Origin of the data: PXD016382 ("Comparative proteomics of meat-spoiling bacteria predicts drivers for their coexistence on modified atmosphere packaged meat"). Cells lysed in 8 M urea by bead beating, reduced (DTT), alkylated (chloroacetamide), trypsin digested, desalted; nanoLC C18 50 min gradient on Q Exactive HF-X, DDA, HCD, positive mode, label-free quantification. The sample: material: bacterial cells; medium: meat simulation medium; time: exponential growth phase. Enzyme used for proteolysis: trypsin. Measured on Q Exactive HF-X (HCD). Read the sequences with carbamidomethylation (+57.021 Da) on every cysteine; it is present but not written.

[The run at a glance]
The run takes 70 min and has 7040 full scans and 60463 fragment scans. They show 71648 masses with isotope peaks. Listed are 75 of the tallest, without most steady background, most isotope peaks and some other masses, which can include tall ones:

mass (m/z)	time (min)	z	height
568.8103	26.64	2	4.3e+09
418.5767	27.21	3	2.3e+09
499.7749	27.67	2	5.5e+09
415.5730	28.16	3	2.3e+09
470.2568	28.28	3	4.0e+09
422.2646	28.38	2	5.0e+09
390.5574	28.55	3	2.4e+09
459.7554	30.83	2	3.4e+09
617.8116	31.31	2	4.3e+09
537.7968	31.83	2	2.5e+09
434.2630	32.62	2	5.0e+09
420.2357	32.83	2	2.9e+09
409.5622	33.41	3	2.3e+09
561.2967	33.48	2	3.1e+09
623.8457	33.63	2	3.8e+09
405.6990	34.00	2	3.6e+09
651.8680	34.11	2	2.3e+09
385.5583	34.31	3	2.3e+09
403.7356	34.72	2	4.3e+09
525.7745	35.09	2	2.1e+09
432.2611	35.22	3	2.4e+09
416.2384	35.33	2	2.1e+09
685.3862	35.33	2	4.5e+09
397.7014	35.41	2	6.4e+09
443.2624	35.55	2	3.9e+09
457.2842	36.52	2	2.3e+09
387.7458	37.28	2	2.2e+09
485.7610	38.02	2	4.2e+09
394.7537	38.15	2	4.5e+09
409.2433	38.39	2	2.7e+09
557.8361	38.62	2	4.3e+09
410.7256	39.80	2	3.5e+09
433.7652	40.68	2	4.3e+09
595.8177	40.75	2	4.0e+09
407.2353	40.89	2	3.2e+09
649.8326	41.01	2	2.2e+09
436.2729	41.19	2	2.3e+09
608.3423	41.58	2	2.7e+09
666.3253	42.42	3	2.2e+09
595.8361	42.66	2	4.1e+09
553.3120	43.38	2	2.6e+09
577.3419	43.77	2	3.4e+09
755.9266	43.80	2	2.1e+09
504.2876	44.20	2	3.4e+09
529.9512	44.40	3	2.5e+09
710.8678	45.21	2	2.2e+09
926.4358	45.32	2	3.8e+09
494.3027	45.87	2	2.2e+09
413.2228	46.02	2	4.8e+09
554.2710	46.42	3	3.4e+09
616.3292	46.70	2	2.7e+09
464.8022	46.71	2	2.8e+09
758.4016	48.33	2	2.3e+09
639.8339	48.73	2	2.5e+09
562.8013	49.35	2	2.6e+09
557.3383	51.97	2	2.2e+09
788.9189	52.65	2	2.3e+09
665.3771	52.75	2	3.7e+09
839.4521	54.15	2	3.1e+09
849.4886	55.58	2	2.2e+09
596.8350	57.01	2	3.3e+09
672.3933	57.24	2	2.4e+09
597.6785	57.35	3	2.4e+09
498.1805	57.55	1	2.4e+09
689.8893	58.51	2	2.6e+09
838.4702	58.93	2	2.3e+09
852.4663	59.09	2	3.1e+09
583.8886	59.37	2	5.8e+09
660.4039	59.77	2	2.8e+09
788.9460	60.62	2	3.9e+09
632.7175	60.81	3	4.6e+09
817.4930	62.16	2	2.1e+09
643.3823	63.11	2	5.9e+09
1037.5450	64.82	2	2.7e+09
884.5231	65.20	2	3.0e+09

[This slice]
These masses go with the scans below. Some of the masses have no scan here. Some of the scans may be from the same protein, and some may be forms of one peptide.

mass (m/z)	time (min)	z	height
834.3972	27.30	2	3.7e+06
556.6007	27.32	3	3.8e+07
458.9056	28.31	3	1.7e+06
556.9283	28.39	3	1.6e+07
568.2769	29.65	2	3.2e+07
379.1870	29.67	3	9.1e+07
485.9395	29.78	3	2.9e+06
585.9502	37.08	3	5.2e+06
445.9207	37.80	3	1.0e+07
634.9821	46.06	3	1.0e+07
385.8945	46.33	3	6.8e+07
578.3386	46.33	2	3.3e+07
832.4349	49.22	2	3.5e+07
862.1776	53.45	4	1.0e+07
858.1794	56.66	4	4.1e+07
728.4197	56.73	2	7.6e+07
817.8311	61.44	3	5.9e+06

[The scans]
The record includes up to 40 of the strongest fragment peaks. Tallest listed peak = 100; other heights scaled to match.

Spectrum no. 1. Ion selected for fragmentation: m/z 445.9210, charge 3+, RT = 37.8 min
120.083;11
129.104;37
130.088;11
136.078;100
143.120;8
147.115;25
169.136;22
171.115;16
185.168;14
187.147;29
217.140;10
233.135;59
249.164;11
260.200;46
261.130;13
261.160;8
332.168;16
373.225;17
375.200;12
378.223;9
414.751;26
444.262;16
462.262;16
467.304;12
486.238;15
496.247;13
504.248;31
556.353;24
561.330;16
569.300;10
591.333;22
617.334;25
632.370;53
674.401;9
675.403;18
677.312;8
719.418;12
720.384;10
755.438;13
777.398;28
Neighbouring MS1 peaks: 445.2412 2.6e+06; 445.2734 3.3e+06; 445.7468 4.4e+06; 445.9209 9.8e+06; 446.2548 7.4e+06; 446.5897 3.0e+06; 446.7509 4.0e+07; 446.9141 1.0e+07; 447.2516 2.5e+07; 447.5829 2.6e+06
Sequence: KAALTAYIENNK (confidence 99%)
From: Lipid II isoglutaminyl synthase (glutamine-hydrolyzing) subunit GatD (gatD, A0A2X0RZ09)
Peak annotations: 147.115 = y1 | 261.160 = y2 | 375.200 = y3 | 504.248 = y4 | 617.334 = y5 | 556.353 = b6 | 719.418 = b7 | 129.104 = y1-H2O | 130.088 = y1-NH3 | 486.238 = y4-H2O | 467.304 = b5-H2O | 136.078 = immonium Y
Probable co-eluting peptide: M[Oxidation]IAVSDLK, charge 2, m/z 446.75; its peaks: 260.200 = y2 | 261.130 = b2 | 332.168 = b3 | 462.262 = y4 | 561.330 = y5 | 632.370 = y6

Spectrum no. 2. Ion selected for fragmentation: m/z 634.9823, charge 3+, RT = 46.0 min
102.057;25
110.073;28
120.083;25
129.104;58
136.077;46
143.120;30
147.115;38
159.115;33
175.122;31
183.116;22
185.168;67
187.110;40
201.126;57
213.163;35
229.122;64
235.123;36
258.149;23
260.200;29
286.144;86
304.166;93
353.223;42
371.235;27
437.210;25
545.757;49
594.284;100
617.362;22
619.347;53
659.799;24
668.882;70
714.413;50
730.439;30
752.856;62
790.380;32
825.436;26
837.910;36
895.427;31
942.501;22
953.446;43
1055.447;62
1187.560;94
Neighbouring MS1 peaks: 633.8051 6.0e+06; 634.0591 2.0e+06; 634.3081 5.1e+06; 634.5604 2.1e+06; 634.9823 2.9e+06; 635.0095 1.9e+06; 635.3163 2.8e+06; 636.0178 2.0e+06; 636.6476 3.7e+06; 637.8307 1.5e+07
Sequence: IDGISVMPHYTVNGDER (confidence 99%)
From: Lipid II isoglutaminyl synthase (glutamine-hydrolyzing) subunit GatD (gatD, A0A2X0RZ09)
Peak annotations: 175.122 = y1 | 304.166 = y2 | 790.380 = y7 | 953.446 = y8 | 545.757 = y9++ | 1187.560 = y10 | 594.284 = y10++ | 659.799 = y11++ | 752.856 = y13++ | 837.910 = y15++ | 895.427 = y16++ | 229.122 = b2 | 286.144 = b3 | 201.126 = a2 | 258.149 = a3 | 159.115 = internal SV-CO | 187.110 = internal SV | 235.123 = internal PH | 102.057 = immonium E | 110.073 = immonium H | 136.077 = immonium Y

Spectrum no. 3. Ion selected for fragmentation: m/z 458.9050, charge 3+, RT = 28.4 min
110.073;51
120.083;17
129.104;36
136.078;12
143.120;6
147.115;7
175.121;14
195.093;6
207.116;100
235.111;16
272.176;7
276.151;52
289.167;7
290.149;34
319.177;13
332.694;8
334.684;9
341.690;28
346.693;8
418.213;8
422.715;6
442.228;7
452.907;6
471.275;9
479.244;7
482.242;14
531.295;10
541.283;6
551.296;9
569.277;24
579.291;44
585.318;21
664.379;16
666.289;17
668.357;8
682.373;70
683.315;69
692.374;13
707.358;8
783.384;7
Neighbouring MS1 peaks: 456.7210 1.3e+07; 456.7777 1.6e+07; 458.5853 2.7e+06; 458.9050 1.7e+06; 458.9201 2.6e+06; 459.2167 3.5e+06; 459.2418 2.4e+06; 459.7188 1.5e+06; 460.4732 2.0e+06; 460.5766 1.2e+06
Sequence: HGVGQIDHIENR (confidence 90%)
From: Argininosuccinate synthase (argG, A0A1D2L779)
Peak annotations: 175.121 = y1 | 289.167 = y2 | 418.213 = y3 | 531.295 = y4 | 668.357 = y5 | 334.684 = y5++ | 783.384 = y6 | 541.283 = y9++ | 195.093 = b2 | 479.244 = b5 | 707.358 = b7 | 422.715 = b8++ | 276.151 = b3-H2O | 452.907 = p-H2O+++ | 110.073 = immonium H

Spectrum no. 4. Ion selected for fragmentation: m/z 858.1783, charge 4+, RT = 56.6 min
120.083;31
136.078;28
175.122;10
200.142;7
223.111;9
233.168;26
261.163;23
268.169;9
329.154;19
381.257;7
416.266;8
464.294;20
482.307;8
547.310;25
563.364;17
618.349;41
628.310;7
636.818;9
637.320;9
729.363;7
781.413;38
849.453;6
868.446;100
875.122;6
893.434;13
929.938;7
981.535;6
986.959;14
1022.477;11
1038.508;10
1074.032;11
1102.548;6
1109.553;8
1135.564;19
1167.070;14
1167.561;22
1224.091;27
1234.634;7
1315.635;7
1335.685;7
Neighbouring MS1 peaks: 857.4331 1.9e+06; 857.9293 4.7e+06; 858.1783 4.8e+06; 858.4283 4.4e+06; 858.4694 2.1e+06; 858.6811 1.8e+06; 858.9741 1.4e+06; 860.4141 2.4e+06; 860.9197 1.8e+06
Sequence: IFVDPHIDYFTANRQEEAADNISYAMQLR isolated at M+2 (confidence 90%)
From: DNA-binding response regulator (BTBSAS_60094, A0A1D2KG87)
Peak annotations: 175.122 = y1 | 416.266 = y3 | 547.310 = y4 | 618.349 = y5 | 781.413 = y6 | 868.446 = y7 | 981.535 = y8 | 261.163 = b2 | 1038.508 = b17++ | 1074.032 = b18++ | 1109.553 = b19++ | 1167.070 = b20++ | 1224.091 = b21++ | 1315.635 = b23-NH3++ | 233.168 = a2 | 120.083 = immonium F | 136.078 = immonium Y

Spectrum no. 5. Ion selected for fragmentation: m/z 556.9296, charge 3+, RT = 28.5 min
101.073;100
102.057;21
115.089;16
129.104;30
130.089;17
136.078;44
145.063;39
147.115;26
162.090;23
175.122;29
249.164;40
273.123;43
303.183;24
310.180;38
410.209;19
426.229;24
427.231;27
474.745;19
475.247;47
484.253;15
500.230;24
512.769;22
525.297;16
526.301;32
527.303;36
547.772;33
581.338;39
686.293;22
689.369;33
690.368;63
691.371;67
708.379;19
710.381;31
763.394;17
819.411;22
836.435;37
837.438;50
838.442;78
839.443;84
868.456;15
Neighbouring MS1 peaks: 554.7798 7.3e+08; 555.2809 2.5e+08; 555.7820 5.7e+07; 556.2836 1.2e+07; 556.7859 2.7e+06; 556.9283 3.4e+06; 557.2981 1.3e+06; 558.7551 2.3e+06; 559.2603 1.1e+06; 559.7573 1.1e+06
Sequence: GRGNN[Deamidated]GEDGTEGTIYK (confidence 80%); or GRGN[Deamidated]NGEDGTEGTIYK (confidence 15%)
Too few site-determining ions to place the modification firmly.
From: Lipid II isoglutaminyl synthase (glutamine-hydrolyzing) subunit GatD (gatD, A0A2X0RZ09)
Peak annotations (top candidate): 147.115 = y1 | 310.180 = y2 | 581.338 = y5 | 710.381 = y6 | 868.456 = y8 | 500.230 = b5 | 686.293 = b7 | 129.104 = y1-H2O | 130.089 = y1-NH3 | 102.057 = immonium E | 136.078 = immonium Y

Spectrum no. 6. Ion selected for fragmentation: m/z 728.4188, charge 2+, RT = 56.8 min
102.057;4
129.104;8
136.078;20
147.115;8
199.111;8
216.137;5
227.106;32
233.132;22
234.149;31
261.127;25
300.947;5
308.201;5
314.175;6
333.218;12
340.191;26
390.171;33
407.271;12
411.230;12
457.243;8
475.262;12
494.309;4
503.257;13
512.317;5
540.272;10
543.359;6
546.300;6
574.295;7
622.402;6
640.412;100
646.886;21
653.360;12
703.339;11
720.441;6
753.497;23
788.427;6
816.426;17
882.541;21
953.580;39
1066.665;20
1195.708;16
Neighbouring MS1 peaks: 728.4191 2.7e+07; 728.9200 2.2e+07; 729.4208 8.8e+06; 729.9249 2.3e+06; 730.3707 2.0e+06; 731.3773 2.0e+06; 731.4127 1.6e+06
Sequence: YPELAELPPLVSK (confidence 99%)
From: Lipid II isoglutaminyl synthase (glutamine-hydrolyzing) subunit GatD (gatD, A0A2X0RZ09)
Peak annotations: 147.115 = y1 | 234.149 = y2 | 333.218 = y3 | 543.359 = y5 | 640.412 = y6 | 753.497 = y7 | 882.541 = y8 | 953.580 = y9 | 1066.665 = y10 | 1195.708 = y11 | 646.886 = y12++ | 261.127 = b2 | 390.171 = b3 | 503.257 = b4 | 574.295 = b5 | 703.339 = b6 | 816.426 = b7 | 129.104 = y1-H2O | 216.137 = y2-H2O | 622.402 = y6-H2O | 233.132 = a2 | 475.262 = a4 | 546.300 = a5 | 788.427 = a7 | 199.111 = internal PE-CO | 227.106 = internal PE | 308.201 = internal LPP | 314.175 = internal ELA | 340.191 = internal PEL | 407.271 = internal PPLV | 411.230 = internal PELA | 540.272 = internal PELAE | 653.360 = internal PELAEL | 102.057 = immonium E | 136.078 = immonium Y

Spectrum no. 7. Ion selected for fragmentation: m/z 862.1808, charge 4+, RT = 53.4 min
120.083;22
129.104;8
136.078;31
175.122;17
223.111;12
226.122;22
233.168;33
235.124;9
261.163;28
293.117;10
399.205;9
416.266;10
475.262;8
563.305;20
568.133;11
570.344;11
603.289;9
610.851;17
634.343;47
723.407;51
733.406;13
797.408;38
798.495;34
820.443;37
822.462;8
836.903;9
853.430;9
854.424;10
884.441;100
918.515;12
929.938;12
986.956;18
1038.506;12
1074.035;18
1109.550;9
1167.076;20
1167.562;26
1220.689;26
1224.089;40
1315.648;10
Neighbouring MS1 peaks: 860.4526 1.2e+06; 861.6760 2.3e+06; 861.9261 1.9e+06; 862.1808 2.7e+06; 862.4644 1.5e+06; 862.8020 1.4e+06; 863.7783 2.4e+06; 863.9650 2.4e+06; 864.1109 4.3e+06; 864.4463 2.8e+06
Sequence: IFVDPHIDYFTANRQEEAADNISYAM[Oxidation]QLR isolated at M+2 (confidence 90%)
From: DNA-binding response regulator (BTBSAS_60094, A0A1D2KG87)
Peak annotations: 175.122 = y1 | 416.266 = y3 | 563.305 = y4 | 634.343 = y5 | 797.408 = y6 | 399.205 = y6++ | 884.441 = y7 | 261.163 = b2 | 475.262 = b4 | 822.462 = b7 | 1038.506 = b17++ | 1074.035 = b18++ | 1109.550 = b19++ | 1224.089 = b21++ | 570.344 = y5-CH4SO | 733.406 = y6-CH4SO | 820.443 = y7-CH4SO | 233.168 = a2 | 235.124 = internal PH | 120.083 = immonium F | 136.078 = immonium Y

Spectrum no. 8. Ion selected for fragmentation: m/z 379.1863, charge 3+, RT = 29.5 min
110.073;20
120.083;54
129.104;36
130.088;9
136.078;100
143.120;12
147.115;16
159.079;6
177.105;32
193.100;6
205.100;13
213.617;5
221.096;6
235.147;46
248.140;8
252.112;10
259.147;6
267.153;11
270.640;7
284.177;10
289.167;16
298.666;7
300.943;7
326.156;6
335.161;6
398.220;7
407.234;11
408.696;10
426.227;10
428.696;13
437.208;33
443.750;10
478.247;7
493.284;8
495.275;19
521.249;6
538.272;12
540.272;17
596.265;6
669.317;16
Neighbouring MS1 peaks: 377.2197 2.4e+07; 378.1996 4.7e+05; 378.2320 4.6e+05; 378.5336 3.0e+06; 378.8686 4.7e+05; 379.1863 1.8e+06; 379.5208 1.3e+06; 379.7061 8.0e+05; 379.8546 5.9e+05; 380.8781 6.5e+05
Sequence: YVGFENHGGR (confidence 99%)
From: Lipid II isoglutaminyl synthase (glutamine-hydrolyzing) subunit GatD (gatD, A0A2X0RZ09)
Peak annotations: 289.167 = y3 | 426.227 = y4 | 213.617 = y4++ | 540.272 = y5 | 270.640 = y5++ | 669.317 = y6 | 335.161 = y6++ | 408.696 = y7++ | 437.208 = y8++ | 326.156 = y6-H2O++ | 428.696 = y8-NH3++ | 235.147 = a2 | 177.105 = internal GF-CO | 205.100 = internal GF | 252.112 = internal NH | 110.073 = immonium H | 120.083 = immonium F | 136.078 = immonium Y

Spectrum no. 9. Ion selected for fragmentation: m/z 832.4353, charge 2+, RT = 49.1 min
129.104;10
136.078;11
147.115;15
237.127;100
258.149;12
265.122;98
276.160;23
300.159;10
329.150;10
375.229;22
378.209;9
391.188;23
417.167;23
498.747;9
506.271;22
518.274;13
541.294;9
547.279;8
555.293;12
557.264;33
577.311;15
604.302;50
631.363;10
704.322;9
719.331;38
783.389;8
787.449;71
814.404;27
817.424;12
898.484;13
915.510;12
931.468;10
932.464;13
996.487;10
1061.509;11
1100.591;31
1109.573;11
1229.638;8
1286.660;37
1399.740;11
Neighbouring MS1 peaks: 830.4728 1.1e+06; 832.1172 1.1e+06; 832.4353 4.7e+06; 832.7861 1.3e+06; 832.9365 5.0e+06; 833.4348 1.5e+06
Sequence: TYLGEGQQPLAMVEK (confidence 99%)
From: Lipid II isoglutaminyl synthase (glutamine-hydrolyzing) subunit GatD (gatD, A0A2X0RZ09)
Peak annotations: 147.115 = y1 | 276.160 = y2 | 375.229 = y3 | 506.271 = y4 | 577.311 = y5 | 787.449 = y7 | 915.510 = y8 | 1100.591 = y10 | 1229.638 = y11 | 1286.660 = y12 | 1399.740 = y13 | 265.122 = b2 | 378.209 = b3 | 129.104 = y1-H2O | 258.149 = y2-H2O | 898.484 = y8-NH3 | 237.127 = a2 | 300.159 = internal LGE | 136.078 = immonium Y

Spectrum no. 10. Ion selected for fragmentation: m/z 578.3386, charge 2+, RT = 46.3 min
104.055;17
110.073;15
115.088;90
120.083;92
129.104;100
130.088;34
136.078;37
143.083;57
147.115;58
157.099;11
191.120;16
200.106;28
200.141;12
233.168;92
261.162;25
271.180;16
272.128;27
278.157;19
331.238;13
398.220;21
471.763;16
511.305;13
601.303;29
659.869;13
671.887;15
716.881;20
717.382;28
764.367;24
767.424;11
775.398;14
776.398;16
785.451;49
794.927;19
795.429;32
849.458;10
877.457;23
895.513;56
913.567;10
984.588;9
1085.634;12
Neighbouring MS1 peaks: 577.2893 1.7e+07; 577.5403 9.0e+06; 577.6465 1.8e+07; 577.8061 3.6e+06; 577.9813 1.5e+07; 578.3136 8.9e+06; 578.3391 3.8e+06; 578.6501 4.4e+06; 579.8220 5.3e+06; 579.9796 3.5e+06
Sequence: FIGDVILHNK (confidence 99%)
From: Lipid II isoglutaminyl synthase (glutamine-hydrolyzing) subunit GatD (gatD, A0A2X0RZ09)
Peak annotations: 147.115 = y1 | 398.220 = y3 | 511.305 = y4 | 261.162 = b2 | 895.513 = b8 | 129.104 = y1-H2O | 130.088 = y1-NH3 | 233.168 = a2 | 272.128 = internal GDV | 110.073 = immonium H | 120.083 = immonium F
Probable co-eluting peptide: AAGVDMTTAKPIEDALK, charge 3, m/z 577.65; its peaks: 143.083 = b2 | 200.106 = b3 | 331.238 = y3 | 785.451 = y7 | 984.588 = y9 | 1085.634 = y10

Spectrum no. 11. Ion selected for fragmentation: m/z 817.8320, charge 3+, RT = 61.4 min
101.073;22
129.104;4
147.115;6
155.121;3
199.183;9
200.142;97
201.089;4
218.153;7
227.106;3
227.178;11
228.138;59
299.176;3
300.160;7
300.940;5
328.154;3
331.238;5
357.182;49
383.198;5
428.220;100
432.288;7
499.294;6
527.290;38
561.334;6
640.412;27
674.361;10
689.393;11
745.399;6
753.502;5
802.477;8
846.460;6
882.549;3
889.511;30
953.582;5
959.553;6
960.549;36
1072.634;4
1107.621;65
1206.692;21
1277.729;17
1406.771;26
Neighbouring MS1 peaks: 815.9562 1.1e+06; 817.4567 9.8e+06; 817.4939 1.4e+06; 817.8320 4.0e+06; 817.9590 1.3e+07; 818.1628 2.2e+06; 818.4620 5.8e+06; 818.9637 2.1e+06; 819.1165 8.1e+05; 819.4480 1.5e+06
Sequence: not identified

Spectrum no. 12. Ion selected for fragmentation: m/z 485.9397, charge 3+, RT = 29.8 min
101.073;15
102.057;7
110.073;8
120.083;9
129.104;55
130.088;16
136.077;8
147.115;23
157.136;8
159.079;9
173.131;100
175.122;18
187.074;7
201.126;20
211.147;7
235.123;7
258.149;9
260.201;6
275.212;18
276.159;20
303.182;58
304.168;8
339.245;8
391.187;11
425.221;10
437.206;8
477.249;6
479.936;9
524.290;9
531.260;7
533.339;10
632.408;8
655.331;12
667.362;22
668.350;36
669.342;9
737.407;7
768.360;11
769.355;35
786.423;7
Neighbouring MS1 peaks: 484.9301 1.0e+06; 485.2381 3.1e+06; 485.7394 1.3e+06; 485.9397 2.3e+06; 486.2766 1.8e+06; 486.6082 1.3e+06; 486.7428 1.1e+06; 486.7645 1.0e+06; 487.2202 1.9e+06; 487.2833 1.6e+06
Sequence: EN[Deamidated]TVKNHVSSVLK (confidence 45%); or ENTVKN[Deamidated]HVSSVLK (confidence 30%)
Too few site-determining ions to place the modification firmly.
From: DNA-binding response regulator (BTBSAS_60094, A0A1D2KG87), if the peptide is right
Peak annotations (top candidate): 147.115 = y1 | 260.201 = y2 | 533.339 = y5 | 632.408 = y6 | 129.104 = y1-H2O | 130.088 = y1-NH3 | 102.057 = a1 | 479.936 = p-H2O+++ | 110.073 = immonium H

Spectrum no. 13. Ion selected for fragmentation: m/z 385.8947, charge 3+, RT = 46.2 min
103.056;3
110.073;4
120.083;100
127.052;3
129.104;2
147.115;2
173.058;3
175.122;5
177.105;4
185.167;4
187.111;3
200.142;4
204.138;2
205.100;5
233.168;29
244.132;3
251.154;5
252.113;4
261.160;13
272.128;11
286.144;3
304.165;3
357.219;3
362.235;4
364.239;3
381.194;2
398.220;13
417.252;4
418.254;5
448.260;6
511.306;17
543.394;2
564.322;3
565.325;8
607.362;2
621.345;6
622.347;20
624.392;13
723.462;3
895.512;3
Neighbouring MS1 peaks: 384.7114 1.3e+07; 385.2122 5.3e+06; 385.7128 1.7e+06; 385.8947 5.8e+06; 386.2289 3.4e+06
Same neutral mass as scan 10, at another charge and at about the same time. The peaks in common include scan 10's b2, b8, y1, y3 and y4.
Sequence: FIGDVILHNK (confidence 99%)
From: Lipid II isoglutaminyl synthase (glutamine-hydrolyzing) subunit GatD (gatD, A0A2X0RZ09)
Peak annotations: 147.115 = y1 | 398.220 = y3 | 511.306 = y4 | 624.392 = y5 | 723.462 = y6 | 362.235 = y6++ | 261.160 = b2 | 895.512 = b8 | 448.260 = b8++ | 129.104 = y1-H2O | 244.132 = y2-NH3 | 381.194 = y3-NH3 | 607.362 = y5-NH3 | 233.168 = a2 | 173.058 = internal GD | 251.154 = internal LH | 252.113 = internal HN | 272.128 = internal GDV | 286.144 = internal IGD | 364.239 = internal ILH | 110.073 = immonium H | 120.083 = immonium F

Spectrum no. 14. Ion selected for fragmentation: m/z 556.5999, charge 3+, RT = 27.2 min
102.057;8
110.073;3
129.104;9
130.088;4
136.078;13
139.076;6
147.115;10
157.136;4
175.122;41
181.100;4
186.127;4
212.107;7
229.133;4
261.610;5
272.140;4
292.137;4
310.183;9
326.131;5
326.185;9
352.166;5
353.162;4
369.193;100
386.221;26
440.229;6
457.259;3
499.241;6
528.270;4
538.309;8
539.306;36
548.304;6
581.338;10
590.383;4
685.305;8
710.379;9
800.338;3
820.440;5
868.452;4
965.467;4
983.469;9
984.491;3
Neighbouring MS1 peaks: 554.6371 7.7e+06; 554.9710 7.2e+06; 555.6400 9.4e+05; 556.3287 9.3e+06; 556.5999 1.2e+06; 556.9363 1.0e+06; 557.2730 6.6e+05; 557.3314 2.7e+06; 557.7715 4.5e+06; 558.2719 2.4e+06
Sequence: GRGNNGEDGTEGTIYK (confidence 90%)
From: Lipid II isoglutaminyl synthase (glutamine-hydrolyzing) subunit GatD (gatD, A0A2X0RZ09)
Peak annotations: 147.115 = y1 | 310.183 = y2 | 581.338 = y5 | 710.379 = y6 | 868.452 = y8 | 983.469 = y9 | 136.078 = b3++ | 499.241 = b5 | 685.305 = b7 | 800.338 = b8 | 129.104 = y1-H2O | 130.088 = y1-NH3 | 965.467 = y9-H2O | 102.057 = immonium E

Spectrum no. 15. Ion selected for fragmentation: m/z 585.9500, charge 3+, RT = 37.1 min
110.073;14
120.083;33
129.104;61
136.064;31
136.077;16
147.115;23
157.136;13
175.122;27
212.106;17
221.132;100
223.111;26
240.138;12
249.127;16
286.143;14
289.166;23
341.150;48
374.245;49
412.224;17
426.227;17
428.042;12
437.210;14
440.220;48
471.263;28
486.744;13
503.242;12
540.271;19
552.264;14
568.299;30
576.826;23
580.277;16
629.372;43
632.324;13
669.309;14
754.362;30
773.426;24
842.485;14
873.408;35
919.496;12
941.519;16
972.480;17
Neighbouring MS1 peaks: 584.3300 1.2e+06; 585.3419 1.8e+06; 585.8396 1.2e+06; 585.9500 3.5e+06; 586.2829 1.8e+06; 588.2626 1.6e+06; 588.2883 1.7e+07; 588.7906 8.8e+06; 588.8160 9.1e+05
Relative to scan 8, this peptide measures about 620.29 Da heavier. Recurring here: that scan's y3, y4, y5, y6 and y8++.
Sequence: TFDEKYVGFENHGGR (confidence 99%)
From: Lipid II isoglutaminyl synthase (glutamine-hydrolyzing) subunit GatD (gatD, A0A2X0RZ09)
Peak annotations: 175.122 = y1 | 289.166 = y3 | 426.227 = y4 | 540.271 = y5 | 669.309 = y6 | 873.408 = y8 | 437.210 = y8++ | 972.480 = y9 | 486.744 = y9++ | 632.324 = y11++ | 754.362 = y13++ | 503.242 = y13+++ | 552.264 = y14+++ | 249.127 = b2 | 221.132 = a2 | 580.277 = p-NH3+++ | 110.073 = immonium H | 120.083 = immonium F | 136.077 = immonium Y

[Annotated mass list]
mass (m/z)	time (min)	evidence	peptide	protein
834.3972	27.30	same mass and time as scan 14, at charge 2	GRGNNGEDGTEGTIYK	gatD
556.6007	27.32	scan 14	GRGNNGEDGTEGTIYK	gatD
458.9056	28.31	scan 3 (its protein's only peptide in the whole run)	HGVGQIDHIENR	argG (rests on one peptide)
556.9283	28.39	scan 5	GRGNN[Deamidated]GEDGTEGTIYK (site uncertain)	gatD
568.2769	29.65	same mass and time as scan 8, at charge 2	YVGFENHGGR	gatD
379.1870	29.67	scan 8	YVGFENHGGR	gatD
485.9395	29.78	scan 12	EN[Deamidated]TVKNHVSSVLK (only a guess)	DNA-binding response regulator (A0A1D2KG87), if the peptide is right
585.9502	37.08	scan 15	TFDEKYVGFENHGGR	gatD
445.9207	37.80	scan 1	KAALTAYIENNK	gatD
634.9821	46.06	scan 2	IDGISVMPHYTVNGDER	gatD
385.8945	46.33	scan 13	FIGDVILHNK	gatD
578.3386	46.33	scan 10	FIGDVILHNK	gatD
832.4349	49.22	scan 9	TYLGEGQQPLAMVEK	gatD
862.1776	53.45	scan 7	IFVDPHIDYFTANRQEEAADNISYAM[Oxidation]QLR isolated at M+2	DNA-binding response regulator (A0A1D2KG87)
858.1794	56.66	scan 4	IFVDPHIDYFTANRQEEAADNISYAMQLR isolated at M+2	DNA-binding response regulator (A0A1D2KG87)
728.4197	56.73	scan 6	YPELAELPPLVSK	gatD
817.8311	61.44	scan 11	no label	-

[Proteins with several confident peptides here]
- Scans 1, 2, 5, 6, 8, 9, 10, 13, 14 and 15: 8 peptides of Lipid II isoglutaminyl synthase (glutamine-hydrolyzing) subunit GatD (gatD, A0A2X0RZ09). These scans cover residues 78-89, 113-185 and 216-228 of its 246 residues.